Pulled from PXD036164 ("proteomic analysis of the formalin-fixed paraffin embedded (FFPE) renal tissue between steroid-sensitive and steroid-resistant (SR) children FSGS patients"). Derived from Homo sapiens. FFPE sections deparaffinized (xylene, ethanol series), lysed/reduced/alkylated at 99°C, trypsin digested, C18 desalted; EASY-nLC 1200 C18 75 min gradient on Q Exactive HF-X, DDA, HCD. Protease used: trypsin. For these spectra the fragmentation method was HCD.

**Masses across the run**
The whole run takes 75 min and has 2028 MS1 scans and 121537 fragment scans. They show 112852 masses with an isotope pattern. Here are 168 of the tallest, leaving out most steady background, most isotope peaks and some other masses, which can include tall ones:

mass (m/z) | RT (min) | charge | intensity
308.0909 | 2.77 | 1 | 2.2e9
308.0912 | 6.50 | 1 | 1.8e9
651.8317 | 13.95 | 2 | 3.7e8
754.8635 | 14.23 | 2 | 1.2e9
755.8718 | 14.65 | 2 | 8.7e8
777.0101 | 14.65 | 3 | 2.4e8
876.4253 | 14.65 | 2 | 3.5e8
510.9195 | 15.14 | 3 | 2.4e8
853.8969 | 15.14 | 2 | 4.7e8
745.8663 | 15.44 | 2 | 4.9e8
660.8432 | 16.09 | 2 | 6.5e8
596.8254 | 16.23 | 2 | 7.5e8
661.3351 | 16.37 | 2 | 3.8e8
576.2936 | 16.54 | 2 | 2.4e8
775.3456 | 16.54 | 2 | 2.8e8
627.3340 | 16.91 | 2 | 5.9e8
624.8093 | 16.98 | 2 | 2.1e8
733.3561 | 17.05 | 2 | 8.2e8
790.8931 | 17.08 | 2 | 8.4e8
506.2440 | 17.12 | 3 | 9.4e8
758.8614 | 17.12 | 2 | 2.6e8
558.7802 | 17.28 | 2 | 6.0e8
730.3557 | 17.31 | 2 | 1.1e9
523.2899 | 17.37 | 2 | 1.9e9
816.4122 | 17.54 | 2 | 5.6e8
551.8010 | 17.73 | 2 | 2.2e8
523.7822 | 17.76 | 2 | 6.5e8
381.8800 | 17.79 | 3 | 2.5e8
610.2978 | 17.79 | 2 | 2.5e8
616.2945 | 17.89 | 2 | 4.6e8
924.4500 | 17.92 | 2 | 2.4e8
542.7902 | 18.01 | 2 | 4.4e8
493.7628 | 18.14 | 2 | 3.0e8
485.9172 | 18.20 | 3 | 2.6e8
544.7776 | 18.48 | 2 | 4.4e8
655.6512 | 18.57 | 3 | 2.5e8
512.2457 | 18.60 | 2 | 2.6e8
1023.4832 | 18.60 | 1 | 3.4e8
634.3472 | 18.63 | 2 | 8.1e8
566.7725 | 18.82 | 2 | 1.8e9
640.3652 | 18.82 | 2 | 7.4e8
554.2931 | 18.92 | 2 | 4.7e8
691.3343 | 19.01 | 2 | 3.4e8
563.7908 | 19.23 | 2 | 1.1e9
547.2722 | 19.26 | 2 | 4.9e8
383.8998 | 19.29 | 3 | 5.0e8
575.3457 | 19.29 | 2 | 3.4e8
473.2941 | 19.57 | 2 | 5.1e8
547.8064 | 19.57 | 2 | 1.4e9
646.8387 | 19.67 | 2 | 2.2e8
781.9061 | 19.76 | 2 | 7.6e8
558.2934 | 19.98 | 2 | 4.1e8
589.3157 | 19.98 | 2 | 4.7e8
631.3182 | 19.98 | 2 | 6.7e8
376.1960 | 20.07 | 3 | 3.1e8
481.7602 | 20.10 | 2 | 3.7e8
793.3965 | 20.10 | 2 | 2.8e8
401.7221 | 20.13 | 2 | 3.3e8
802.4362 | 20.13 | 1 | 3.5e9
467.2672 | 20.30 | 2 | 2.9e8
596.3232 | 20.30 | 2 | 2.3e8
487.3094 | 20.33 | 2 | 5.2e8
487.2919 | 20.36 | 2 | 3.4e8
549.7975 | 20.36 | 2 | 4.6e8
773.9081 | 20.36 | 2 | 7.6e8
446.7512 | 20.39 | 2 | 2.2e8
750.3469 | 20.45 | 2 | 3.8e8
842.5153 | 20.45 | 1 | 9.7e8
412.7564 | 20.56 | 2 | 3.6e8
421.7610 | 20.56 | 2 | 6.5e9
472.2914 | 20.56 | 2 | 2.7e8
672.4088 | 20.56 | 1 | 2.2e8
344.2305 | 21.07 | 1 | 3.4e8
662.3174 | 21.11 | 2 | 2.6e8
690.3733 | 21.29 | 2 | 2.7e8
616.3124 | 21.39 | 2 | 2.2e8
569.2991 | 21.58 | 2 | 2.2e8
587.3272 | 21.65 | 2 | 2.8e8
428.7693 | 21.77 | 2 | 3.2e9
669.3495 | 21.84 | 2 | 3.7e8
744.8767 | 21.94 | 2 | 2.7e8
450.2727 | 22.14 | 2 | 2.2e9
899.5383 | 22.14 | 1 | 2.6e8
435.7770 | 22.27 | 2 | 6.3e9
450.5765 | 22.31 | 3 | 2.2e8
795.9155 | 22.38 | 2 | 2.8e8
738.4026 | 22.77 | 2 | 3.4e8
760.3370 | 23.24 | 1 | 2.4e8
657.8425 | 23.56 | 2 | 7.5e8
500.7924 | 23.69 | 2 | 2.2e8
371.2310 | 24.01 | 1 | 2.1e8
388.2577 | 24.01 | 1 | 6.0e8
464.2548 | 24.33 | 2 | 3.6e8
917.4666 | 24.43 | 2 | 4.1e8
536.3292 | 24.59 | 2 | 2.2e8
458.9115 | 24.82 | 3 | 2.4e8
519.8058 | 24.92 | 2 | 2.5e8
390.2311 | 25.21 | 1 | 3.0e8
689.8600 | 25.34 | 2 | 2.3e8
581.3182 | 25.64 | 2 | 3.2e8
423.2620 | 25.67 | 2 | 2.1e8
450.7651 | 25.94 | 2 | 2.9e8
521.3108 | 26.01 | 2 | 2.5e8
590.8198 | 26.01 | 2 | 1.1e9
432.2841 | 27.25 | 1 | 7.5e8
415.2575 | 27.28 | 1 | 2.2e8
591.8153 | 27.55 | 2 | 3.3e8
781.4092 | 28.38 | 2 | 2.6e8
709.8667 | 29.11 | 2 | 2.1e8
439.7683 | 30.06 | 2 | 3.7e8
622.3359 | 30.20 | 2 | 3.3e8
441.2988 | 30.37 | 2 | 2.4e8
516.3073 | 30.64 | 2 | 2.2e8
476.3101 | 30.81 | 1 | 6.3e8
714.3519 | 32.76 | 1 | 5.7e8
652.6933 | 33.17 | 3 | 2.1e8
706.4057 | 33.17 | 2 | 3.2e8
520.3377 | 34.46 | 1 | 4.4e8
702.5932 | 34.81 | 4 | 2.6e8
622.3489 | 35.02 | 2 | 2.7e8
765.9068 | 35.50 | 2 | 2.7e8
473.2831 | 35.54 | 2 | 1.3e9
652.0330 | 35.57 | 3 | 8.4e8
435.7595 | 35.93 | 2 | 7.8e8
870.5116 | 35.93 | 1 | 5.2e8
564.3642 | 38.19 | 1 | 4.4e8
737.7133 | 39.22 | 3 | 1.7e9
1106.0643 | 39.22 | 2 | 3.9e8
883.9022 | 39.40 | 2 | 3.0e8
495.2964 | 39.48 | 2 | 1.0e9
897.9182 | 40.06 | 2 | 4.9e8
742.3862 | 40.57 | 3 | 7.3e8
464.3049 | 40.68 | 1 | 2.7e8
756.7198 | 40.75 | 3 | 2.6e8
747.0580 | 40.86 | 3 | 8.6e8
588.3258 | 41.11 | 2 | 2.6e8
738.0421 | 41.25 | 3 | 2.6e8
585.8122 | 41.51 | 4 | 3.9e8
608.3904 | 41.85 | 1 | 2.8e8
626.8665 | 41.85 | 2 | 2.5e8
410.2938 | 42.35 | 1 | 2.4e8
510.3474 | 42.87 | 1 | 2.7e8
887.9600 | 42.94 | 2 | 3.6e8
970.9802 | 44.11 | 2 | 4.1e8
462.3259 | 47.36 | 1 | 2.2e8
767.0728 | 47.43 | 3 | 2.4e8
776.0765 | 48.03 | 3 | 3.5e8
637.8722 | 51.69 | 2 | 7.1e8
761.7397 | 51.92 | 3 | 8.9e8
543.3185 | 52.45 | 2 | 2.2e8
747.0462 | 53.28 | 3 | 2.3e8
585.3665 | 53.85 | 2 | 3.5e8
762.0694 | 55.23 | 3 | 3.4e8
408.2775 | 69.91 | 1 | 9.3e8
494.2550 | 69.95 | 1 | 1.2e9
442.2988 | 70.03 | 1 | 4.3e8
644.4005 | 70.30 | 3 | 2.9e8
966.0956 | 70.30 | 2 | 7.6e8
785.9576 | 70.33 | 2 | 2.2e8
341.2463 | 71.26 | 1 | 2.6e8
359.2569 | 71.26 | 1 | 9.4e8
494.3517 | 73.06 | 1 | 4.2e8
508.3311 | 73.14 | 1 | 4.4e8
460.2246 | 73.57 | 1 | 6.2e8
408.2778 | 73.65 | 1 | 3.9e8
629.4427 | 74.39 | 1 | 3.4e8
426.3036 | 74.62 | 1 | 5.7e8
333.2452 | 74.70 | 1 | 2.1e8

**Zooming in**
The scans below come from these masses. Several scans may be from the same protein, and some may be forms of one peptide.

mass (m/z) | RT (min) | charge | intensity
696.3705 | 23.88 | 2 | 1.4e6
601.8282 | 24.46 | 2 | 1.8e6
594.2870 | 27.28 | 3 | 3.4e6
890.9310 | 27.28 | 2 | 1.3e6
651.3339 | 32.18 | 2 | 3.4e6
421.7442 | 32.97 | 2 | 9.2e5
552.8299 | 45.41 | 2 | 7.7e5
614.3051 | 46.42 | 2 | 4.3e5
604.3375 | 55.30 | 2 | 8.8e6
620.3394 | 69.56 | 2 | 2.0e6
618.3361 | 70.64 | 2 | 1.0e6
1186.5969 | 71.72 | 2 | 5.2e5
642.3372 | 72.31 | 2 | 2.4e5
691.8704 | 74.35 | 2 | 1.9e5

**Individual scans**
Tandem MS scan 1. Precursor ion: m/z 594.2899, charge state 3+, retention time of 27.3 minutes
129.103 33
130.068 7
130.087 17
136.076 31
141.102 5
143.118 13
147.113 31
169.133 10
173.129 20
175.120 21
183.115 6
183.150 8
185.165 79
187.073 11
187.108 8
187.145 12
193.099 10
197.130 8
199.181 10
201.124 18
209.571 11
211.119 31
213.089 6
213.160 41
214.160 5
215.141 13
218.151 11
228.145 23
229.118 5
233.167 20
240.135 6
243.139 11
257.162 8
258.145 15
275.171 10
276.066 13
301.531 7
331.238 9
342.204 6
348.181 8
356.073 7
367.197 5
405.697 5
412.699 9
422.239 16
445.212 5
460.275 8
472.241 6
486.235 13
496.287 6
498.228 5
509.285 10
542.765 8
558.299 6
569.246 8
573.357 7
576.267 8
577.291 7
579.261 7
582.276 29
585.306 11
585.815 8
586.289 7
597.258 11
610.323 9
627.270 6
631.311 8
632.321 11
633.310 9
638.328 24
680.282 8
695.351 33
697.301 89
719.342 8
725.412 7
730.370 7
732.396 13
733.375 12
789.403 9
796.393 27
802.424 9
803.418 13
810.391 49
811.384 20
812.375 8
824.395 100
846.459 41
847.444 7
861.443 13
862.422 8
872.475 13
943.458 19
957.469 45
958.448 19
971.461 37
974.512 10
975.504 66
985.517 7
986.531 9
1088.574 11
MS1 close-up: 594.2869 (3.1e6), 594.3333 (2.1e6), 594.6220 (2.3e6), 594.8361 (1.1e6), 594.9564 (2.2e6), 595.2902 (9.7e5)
Ranking:
1. ARPPSEGEFIDC[Carbamidomethyl]FQK, confident, 99%
Source protein: Epidermal growth factor receptor kinase substrate 8-like protein 2 (EPS8L2, Q9H6S3)
Fragment annotation:
mz,ion
824.395,b8+
697.301,y5+
810.391,y6+
971.461,b9+
695.351,b7+
129.103,y1-H2O+
147.113,y1+
211.119,b2-NH3+
582.276,y4+
796.393,a8+
638.328,b6+
228.145,b2+
130.087,y1-NH3+
422.239,y3+
258.145,y2-NH3+
486.235,b9++
597.258,int(PPSEGE)
509.285,b5+
275.171,y2+
412.699,b8++
680.282,y5-NH3+
257.162,y2-H2O+
348.181,b7++
405.697,y6++
Probably mixed in: VLEGSELELAK [z=2] - b2+ 213.160, y2+ 218.151, y3+ 331.238, b3+ 342.204, y4+ 460.275, y8+ 846.459, y9+ 975.504

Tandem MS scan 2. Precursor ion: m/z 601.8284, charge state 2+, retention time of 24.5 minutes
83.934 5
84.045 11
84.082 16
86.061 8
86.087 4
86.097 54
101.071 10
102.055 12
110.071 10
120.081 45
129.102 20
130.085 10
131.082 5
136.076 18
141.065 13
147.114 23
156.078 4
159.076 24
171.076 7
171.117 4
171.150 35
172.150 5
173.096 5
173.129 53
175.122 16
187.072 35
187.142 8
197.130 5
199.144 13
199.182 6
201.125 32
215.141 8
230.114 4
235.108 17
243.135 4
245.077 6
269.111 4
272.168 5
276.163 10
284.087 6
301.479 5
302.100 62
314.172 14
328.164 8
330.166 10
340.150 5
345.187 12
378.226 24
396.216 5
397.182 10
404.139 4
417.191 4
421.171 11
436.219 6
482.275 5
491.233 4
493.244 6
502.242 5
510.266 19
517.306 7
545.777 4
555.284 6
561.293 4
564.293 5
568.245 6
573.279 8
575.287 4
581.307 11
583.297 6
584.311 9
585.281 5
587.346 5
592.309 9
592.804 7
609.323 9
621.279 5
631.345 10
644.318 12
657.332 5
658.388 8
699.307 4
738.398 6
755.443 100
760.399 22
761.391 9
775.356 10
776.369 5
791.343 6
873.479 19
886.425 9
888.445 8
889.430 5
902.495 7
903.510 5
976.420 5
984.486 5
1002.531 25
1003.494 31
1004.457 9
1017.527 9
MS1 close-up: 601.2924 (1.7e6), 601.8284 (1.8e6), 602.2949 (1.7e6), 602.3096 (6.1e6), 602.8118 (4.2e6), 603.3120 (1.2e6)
Ranking:
1. SIEIENLQTR, confident, 99%
Source protein: Rab11 family-interacting protein 3 (RAB11FIP3, O75154)
Fragment annotation:
mz,ion
86.097,imm(L/I)
173.129,a2+
201.125,b2+
1002.531,y8+
760.399,y6+
873.479,y7+
175.122,y1+
102.055,imm(E)
84.045,imm(E-H2O)
101.071,imm(Q)
276.163,y2+
631.345,y5+
330.166,b3+
517.306,y4+
493.244,y8-NH3++
Probably mixed in: VVDLMAHMASK [z=2] - y1+ 147.114, b2+ 199.144, b3+ 314.172, y5+ 573.279, y6+ 644.318, y7+ 775.356, y8+ 888.445

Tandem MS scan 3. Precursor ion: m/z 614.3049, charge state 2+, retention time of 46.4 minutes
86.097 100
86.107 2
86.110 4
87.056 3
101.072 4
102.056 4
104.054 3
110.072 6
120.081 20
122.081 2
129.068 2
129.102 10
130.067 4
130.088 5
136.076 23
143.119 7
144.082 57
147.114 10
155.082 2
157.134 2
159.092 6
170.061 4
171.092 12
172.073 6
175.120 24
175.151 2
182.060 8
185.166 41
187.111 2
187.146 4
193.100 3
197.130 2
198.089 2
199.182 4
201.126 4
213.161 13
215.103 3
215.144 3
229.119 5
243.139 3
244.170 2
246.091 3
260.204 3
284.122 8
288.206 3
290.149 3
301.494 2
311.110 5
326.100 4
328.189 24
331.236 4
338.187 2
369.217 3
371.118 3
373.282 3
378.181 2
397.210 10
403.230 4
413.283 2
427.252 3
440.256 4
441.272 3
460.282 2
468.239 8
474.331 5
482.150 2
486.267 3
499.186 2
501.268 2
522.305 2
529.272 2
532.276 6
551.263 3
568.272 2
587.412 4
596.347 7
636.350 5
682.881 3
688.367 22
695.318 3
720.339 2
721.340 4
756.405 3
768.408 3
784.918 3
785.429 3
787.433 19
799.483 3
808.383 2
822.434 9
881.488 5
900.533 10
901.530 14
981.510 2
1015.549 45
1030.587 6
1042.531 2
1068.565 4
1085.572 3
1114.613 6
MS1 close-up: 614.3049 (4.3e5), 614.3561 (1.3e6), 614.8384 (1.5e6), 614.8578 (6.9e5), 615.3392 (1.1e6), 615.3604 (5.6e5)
Ranking:
1. GGAGYWNSLFR, tentative, 40%
2. something else, tentative, 60%
Source protein: Inositol 1,4,5-trisphosphate-gated calcium channel ITPR1 (ITPR1, Q14643), if the peptide is right
Fragment annotation:
mz,ion
86.097,imm(L/I)
175.120,y1+
136.076,imm(Y)
120.081,imm(F)
822.434,y6+
159.092,imm(W)
636.350,y5+
87.056,a2+
1042.531,y8+
522.305,y4+

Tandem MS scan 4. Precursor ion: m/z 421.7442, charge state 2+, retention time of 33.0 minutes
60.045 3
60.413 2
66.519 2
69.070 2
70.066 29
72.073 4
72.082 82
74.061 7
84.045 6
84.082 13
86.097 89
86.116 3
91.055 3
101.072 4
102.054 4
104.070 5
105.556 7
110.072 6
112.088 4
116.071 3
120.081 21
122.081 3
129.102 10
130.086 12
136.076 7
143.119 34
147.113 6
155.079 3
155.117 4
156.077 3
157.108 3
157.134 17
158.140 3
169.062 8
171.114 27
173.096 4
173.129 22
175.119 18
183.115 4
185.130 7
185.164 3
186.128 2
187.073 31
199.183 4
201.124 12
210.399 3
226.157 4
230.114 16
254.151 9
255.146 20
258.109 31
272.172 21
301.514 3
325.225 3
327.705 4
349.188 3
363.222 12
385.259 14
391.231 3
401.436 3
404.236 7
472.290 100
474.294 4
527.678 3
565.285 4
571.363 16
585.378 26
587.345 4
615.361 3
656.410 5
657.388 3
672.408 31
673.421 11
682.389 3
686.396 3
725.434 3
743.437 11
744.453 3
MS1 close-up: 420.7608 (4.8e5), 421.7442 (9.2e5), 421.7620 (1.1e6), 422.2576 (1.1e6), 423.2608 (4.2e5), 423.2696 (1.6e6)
Ranking:
1. EQLSIPR, fairly confident, 95%
Source protein: Isoform 3 of Mediator of RNA polymerase II transcription subunit 27 (MED27, Q6P2C8-4)
Fragment annotation:
mz,ion
472.290,y4+
86.097,imm(L/I)
258.109,b2+
70.066,imm(P)
585.378,y5+
272.172,y2+
255.146,y2-NH3+
175.119,y1+
230.114,a2+
385.259,y3+
84.045,imm(E-H2O)
112.088,imm(R-NH3)
102.054,a1+
101.072,imm(Q)
157.108,y1-H2O+
60.045,imm(S)

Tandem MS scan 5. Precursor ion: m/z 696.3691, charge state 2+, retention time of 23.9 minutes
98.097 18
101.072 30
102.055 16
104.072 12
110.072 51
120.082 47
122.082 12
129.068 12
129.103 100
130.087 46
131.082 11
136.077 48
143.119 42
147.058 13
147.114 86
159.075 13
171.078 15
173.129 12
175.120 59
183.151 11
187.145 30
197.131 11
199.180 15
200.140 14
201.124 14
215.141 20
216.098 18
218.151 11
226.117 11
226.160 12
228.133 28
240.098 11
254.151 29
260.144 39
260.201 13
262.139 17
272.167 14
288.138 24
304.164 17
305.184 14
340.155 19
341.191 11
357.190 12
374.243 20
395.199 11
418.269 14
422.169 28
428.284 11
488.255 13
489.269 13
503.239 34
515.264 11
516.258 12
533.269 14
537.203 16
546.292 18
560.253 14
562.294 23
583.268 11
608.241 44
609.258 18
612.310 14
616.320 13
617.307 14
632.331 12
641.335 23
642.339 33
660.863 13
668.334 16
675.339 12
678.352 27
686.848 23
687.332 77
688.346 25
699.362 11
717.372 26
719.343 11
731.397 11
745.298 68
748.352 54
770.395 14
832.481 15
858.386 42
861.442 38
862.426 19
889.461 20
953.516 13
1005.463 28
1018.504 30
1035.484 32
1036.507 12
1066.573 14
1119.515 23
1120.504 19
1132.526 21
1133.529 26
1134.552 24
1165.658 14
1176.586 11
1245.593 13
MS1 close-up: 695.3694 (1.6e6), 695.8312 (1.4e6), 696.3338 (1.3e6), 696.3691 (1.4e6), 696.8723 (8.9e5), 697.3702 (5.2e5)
Ranking: not identified

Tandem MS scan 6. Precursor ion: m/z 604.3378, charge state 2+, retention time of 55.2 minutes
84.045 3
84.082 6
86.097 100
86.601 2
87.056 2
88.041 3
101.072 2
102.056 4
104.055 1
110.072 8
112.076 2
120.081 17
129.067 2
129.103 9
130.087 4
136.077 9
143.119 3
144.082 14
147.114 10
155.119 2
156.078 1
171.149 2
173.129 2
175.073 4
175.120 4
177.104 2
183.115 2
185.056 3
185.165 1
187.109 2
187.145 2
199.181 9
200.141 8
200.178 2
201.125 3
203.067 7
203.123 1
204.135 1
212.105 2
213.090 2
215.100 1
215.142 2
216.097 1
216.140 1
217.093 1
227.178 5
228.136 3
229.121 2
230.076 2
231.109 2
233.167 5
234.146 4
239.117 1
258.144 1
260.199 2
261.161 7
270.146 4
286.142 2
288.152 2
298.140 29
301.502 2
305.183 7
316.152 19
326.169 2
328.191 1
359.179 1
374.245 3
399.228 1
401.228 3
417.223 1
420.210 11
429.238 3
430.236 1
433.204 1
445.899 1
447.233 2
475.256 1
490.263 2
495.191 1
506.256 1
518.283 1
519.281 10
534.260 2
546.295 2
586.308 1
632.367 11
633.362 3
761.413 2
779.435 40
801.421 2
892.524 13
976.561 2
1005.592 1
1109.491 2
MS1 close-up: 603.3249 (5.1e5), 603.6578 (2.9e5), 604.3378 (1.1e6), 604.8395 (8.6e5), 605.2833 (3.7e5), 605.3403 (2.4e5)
Ranking:
1. DSLIFLVDASK, confident, 99%
Source protein: X-ray repair cross-complementing protein 6 (XRCC6, P12956)
Fragment annotation:
mz,ion
86.097,imm(L/I)
779.435,y7+
298.140,b3-H2O+
316.152,b3+
120.081,imm(F)
892.524,y8+
632.367,y6+
420.210,y4+
519.281,y5+
147.114,y1+
199.181,int(LI-CO)
129.103,y1-H2O+
305.183,y3+
261.161,int(IF)
203.067,b2+
84.082,imm(K-NH3)
233.167,int(IF-CO)
227.178,int(LI)
175.073,a2+
234.146,y2+
130.087,y1-NH3+
201.125,int(SL)
429.238,b4+
88.041,a1+
374.245,int(LIF)
185.056,b2-H2O+
183.115,int(SL-H2O)
286.142,int(VDA)
761.413,y7-H2O+
288.152,a3+
173.129,int(SL-CO)
328.191,int(LVD)
1005.592,y9+
475.256,int(FLVD)
216.140,y2-H2O+
399.228,int(LVDA)

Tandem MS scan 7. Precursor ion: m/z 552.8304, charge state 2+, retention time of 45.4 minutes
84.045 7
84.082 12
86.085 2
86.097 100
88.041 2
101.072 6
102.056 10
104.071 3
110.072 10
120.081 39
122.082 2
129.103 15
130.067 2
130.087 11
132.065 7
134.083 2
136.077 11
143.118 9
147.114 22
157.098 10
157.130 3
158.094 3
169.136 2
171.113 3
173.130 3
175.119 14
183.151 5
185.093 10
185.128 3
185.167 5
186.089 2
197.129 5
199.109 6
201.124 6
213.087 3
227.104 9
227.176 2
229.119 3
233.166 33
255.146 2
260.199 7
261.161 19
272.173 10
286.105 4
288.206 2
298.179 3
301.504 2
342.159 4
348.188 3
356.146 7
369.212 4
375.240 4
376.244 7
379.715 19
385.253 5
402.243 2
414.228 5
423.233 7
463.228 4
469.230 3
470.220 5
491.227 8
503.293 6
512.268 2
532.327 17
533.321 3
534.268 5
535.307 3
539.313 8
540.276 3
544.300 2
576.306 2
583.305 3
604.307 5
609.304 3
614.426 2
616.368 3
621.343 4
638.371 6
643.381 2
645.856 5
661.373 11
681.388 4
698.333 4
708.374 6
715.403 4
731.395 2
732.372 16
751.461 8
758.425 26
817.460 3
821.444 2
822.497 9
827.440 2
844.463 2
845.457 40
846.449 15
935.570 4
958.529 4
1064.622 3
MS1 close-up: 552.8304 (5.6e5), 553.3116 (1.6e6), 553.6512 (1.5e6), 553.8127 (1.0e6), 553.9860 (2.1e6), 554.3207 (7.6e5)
Ranking:
1. [Gln->pyro-Glu]-QLEHLQLLK, confident, 98%
Source protein: Rab11 family-interacting protein 3 (RAB11FIP3, O75154)
Fragment annotation:
mz,ion
86.097,imm(L/I)
845.457,b7+
147.114,y1+
732.372,b6+
129.103,y1-H2O+
84.082,imm(K-NH3)
130.087,y1-NH3+
102.056,imm(E)
110.072,imm(H)
491.227,b4+
376.244,y6++
423.233,b7++
84.045,a1+
260.199,y2+
101.072,imm(Q)
414.228,b7-H2O++
604.307,b5+
197.129,a2+
958.529,b8+
817.460,a7+
614.426,y5+
827.440,b7-H2O+
Probably mixed in: SPIAPEELALVHNLR [z=3] - y1+ 175.119, b2+ 185.093, y2+ 288.206, b3+ 298.179, y6+ 751.461, y7+ 822.497, y9+ 1064.622

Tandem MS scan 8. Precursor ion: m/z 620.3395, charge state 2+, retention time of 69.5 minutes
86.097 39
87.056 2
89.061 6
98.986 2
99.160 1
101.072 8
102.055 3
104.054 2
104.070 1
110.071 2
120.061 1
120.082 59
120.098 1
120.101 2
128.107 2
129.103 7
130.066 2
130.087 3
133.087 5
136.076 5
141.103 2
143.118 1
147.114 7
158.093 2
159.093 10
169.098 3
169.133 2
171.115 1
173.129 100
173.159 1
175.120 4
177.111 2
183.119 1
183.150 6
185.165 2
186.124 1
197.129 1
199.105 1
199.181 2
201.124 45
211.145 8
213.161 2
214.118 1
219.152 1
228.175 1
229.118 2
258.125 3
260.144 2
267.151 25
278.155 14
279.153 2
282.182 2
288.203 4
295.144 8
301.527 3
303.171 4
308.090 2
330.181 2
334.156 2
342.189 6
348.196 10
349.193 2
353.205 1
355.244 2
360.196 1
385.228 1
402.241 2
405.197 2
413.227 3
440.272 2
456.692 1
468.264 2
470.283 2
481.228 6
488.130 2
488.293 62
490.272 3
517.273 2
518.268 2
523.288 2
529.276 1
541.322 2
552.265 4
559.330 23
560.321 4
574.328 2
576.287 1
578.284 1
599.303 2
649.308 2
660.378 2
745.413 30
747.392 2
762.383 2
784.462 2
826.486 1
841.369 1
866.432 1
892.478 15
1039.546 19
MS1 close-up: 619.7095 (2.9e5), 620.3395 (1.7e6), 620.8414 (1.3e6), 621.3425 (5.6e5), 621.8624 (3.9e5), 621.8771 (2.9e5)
Ranking:
1. TVFFWAPIMK, confident, 99%
Source protein: Mitochondrial pyruvate carrier 2 (MPC2, O95563)
Fragment annotation:
mz,ion
173.129,a2+
488.293,y4+
120.082,imm(F)
201.124,b2+
86.097,imm(L/I)
745.413,y6+
267.151,int(FF-CO)
559.330,y5+
1039.546,y8+
892.478,y7+
278.155,y2+
348.196,b3+
159.093,imm(W)
295.144,int(FF)
211.145,int(PI)
129.103,y1-H2O+
147.114,y1+
183.150,int(PI-CO)
481.228,int(FFW)
342.189,int(PIM)
552.265,int(FFWA)
169.098,int(AP)
413.227,int(APIM)
258.125,int(WA)
130.087,y1-NH3+
405.197,int(FWA)
330.181,b3-H2O+
468.264,int(WAPI)
470.283,y4-H2O+
141.103,int(AP-CO)
334.156,int(FW)
104.054,imm(M)
282.182,int(API)
260.144,y2-H2O+

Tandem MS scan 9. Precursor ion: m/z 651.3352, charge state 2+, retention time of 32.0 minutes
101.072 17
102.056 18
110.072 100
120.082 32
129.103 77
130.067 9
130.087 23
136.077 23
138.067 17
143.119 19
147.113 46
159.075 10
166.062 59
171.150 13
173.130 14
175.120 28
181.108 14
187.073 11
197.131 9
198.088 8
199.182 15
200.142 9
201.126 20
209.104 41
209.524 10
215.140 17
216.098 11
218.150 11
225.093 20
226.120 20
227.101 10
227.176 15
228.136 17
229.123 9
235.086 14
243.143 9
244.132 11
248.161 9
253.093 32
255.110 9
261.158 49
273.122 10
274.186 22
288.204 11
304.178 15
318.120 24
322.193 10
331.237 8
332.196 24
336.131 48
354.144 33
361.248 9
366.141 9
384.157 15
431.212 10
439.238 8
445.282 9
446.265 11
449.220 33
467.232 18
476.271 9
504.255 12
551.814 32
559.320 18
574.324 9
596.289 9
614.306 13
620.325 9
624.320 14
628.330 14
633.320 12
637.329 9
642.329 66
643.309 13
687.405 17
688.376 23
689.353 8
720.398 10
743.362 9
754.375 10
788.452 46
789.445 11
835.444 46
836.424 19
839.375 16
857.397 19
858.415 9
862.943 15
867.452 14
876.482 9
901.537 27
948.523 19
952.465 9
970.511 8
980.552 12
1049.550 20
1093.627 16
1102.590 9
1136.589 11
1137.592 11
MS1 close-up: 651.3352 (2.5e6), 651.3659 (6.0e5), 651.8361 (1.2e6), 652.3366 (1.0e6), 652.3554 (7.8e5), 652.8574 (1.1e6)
Ranking:
1. [Formyl]-HSTIFENLANK, fairly confident, 90%
Source protein: Serotransferrin (TF, P02787)
Fragment annotation:
mz,ion
110.072,imm(H)
129.103,y1-H2O+
642.329,prec-H2O++
166.062,b1+
261.158,y2+
336.131,b3-H2O+
835.444,y7+
147.113,y1+
354.144,b3+
449.220,b4-H2O+
253.093,b2+
120.082,imm(F)
332.196,y3+
688.376,y6+
130.087,y1-NH3+
1049.550,y9+
857.397,b7+
948.523,y8+
467.232,b4+
102.056,imm(E)
559.320,y5+
138.067,a1+
215.140,int(TI)
228.136,int(NL)
839.375,b7-H2O+
235.086,b2-H2O+
614.306,b5+
1137.592,y10+ isotope
244.132,y2-NH3+
1136.589,y10+
200.142,int(NL-CO)
596.289,b5-H2O+
952.465,b8-H2O+
197.131,int(TI-H2O)
445.282,y4+

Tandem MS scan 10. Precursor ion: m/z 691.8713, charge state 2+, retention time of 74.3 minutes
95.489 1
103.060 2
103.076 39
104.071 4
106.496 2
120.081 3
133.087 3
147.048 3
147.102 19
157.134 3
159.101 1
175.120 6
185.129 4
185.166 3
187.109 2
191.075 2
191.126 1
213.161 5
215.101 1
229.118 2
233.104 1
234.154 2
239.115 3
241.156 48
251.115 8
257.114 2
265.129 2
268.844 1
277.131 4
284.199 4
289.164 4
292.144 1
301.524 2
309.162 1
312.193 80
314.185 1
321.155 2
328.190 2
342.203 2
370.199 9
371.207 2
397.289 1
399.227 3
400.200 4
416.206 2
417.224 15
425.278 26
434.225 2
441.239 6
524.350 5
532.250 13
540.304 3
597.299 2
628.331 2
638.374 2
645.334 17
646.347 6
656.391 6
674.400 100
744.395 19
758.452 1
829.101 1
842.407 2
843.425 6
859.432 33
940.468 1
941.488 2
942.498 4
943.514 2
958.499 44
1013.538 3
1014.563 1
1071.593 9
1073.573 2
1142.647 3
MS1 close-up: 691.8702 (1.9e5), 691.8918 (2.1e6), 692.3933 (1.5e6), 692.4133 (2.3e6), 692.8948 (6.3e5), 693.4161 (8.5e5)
Ranking:
1. [Formyl]-DLLAVVFYGTEK, doubtful, 35%
2. something else, leaning, 65%
Source protein: X-ray repair cross-complementing protein 6 (XRCC6, P12956), if the peptide is right
Fragment annotation:
mz,ion
370.199,b3+
441.239,b4+
843.425,y7+
942.498,y8+
1013.538,y9+
120.081,imm(F)
540.304,b5+
434.225,y4+
597.299,y5+
342.203,a3+
257.114,b2+
416.206,y4-H2O+
229.118,a2+

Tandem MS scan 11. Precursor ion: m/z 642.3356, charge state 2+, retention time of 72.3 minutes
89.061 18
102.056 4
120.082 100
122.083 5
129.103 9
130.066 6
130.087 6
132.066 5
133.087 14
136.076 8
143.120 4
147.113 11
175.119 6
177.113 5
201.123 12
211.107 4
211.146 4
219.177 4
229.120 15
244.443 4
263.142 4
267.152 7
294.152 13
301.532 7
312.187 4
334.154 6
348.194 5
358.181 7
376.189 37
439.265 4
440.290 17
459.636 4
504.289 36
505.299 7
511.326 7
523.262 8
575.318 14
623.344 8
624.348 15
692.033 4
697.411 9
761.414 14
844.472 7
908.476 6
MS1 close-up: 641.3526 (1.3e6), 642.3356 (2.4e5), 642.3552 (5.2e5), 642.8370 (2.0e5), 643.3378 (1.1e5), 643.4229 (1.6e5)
Ranking:
1. [Formyl]-TVFFWAPIM[Oxidation]K, fairly confident, 85%
2. something else, doubtful, 15%
Source protein: Mitochondrial pyruvate carrier 2 (MPC2, O95563)
Fragment annotation:
mz,ion
120.082,imm(F)
376.189,b3+
504.289,y4+
440.290,y4-CH4SO+
229.120,b2+
575.318,y5+
761.414,y6+
294.152,y2+
201.123,a2+
147.113,y1+
129.103,y1-H2O+
697.411,y6-CH4SO+
523.262,b4+
511.326,y5-CH4SO+
358.181,b3-H2O+
844.472,y7-CH4SO+
130.087,y1-NH3+
908.476,y7+
348.194,a3+
211.107,b2-H2O+
102.056,a1+
211.146,int(PI)

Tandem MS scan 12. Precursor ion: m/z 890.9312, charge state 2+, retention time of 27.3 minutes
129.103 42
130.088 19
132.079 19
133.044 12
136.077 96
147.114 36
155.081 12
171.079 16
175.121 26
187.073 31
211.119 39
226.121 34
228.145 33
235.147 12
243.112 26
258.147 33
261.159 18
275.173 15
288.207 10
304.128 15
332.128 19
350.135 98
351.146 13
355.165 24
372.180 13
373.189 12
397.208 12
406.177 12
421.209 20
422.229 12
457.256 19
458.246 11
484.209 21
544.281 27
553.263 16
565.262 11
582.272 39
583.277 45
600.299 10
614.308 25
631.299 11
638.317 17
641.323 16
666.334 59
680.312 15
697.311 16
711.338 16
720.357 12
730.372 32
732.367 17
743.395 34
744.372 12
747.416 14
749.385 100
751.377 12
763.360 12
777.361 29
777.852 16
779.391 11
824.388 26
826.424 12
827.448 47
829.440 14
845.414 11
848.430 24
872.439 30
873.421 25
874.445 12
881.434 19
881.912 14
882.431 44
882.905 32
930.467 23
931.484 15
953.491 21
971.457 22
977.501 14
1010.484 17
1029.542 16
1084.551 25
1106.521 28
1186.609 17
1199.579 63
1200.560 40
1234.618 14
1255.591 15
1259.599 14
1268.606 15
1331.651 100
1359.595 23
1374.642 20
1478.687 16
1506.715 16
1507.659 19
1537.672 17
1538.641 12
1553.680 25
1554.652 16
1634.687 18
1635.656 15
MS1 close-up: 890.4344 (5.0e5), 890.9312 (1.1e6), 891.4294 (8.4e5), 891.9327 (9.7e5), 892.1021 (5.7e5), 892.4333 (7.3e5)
Same neutral mass as scan 1, at another charge and at about the same time. Recurring here: that scan's b2+, b6+, b8+, b9+, y1+, y2+, y4+ and y5+.
Ranking:
1. ARPPSEGEFIDC[Carbamidomethyl]FQK, confident, 99%
Source protein: Epidermal growth factor receptor kinase substrate 8-like protein 2 (EPS8L2, Q9H6S3)
Fragment annotation:
mz,ion
1199.579,b11+
129.103,y1-H2O+
211.119,b2-NH3+
582.272,y4+
147.114,y1+
228.145,b2+
258.147,y2-NH3+
777.361,y13++
824.388,b8+
1553.680,y13+
1084.551,b10+
1359.595,b12+
971.457,b9+
130.088,y1-NH3+
638.317,b6+
697.311,y5+
680.312,b12++
275.173,y2+
881.912,prec-H2O++
133.044,imm(C(cam))
600.299,b11++
Probably mixed in: NQYDNDVTVWSPQGR [z=2] - y1+ 175.121, b2+ 243.112, b3+ 406.177, y4+ 457.256, y6+ 730.372, y7+ 829.440

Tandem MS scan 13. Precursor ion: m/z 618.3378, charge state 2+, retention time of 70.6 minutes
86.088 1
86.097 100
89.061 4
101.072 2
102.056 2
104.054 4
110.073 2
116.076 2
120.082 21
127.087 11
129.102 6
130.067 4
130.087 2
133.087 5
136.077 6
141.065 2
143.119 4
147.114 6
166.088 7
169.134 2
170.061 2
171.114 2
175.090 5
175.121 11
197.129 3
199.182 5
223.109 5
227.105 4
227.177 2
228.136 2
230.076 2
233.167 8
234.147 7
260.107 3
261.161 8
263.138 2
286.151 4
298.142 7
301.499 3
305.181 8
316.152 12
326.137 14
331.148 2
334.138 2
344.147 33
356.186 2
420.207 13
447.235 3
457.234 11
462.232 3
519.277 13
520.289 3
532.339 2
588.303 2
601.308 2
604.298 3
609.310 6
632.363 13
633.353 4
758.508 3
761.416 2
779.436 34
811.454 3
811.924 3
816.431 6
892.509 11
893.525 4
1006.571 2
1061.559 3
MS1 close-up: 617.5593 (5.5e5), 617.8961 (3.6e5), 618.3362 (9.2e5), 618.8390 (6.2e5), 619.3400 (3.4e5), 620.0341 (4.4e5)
Compared with scan 6, the neutral mass is about 28.00 Da heavier. Shared peaks include scan 6's y1+, y2+, y3+, y4+, y5+, y6+, y7+ and y8+. Moved by the same mass: that scan's b3+ to 344.147, b4+ to 457.234.
Ranking:
1. [Formyl]-DSLIFLVDASK, leaning, 80%
2. something else, doubtful, 20%
Source protein: X-ray repair cross-complementing protein 6 (XRCC6, P12956), if the peptide is right
Fragment annotation:
mz,ion
86.097,imm(L/I)
779.436,y7+
344.147,b3+
120.082,imm(F)
326.137,b3-H2O+
632.363,y6+
420.207,y4+
519.277,y5+
316.152,a3+
892.509,y8+
457.234,b4+
233.167,int(IF-CO)
261.161,int(IF)
305.181,y3+
234.147,y2+
147.114,y1+
129.102,y1-H2O+
199.182,int(LI-CO)
604.298,b5+
130.087,y1-NH3+
761.416,y7-H2O+
227.177,int(LI)

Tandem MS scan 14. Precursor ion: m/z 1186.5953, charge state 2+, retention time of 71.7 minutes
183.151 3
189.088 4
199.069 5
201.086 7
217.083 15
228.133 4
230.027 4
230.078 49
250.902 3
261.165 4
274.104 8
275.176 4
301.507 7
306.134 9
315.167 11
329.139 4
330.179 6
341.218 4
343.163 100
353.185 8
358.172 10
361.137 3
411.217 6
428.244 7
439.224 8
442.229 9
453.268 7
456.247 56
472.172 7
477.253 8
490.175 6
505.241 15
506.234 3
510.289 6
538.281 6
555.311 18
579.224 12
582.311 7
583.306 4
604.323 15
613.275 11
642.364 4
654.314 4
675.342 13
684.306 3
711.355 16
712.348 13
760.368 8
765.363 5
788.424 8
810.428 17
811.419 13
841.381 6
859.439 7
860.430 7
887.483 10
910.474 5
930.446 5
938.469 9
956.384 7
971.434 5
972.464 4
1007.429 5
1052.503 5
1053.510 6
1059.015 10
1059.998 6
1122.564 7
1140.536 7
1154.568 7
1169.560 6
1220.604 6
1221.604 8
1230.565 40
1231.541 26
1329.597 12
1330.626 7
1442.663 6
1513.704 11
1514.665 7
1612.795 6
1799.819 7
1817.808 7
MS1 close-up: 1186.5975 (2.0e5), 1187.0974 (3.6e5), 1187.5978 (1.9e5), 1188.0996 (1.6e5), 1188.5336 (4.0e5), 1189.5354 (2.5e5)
Ranking:
1. DNLIVPILEEEVQNSVSGESEA via the M+1 peak, doubtful, 25%
2. [Formyl]-NIPPYFVALVPQEEELDDQK, doubtful, 25%
3. something else, tentative, 50%
Fragment annotation (first sequence):
mz,ion
343.163,b3+
456.247,b4+
230.078,b2+
555.311,b5+
711.355,int(PILEEE)
579.224,y6+
315.167,a3+
306.134,y3+
274.104,int(SGE)
439.224,b4-NH3+
1799.819,y17-NH3+
582.311,int(PILEE)
201.086,y2-H2O+
538.281,b5-NH3+
1007.429,y10+
341.218,int(NLI)
361.137,int(SGES)

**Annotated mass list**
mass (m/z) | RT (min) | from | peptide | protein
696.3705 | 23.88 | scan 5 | unknown | -
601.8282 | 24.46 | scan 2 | SIEIENLQTR | RAB11FIP3
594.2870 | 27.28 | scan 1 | ARPPSEGEFIDC[Carbamidomethyl]FQK | EPS8L2
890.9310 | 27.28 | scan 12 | ARPPSEGEFIDC[Carbamidomethyl]FQK | EPS8L2
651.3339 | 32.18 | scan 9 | [Formyl]-HSTIFENLANK | TF
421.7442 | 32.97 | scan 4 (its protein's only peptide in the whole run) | EQLSIPR | MED27 (rests on one peptide)
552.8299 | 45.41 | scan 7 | [Gln->pyro-Glu]-QLEHLQLLK | RAB11FIP3
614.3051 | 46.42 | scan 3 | GGAGYWNSLFR (only a guess) | ITPR1, if the peptide is right
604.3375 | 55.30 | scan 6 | DSLIFLVDASK | XRCC6
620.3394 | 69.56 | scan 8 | TVFFWAPIMK | MPC2
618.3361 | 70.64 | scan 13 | [Formyl]-DSLIFLVDASK (uncertain) | XRCC6, if the peptide is right
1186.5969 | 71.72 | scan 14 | DNLIVPILEEEVQNSVSGESEA via the M+1 peak (only a guess) | -
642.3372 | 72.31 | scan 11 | [Formyl]-TVFFWAPIM[Oxidation]K | MPC2
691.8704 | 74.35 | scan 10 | [Formyl]-DLLAVVFYGTEK (only a guess) | XRCC6, if the peptide is right

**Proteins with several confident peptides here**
- Scans 2 and 7: 2 peptides of Rab11 family-interacting protein 3 (RAB11FIP3, O75154). These scans cover residues 538-547 and 628-636 of its 756 residues.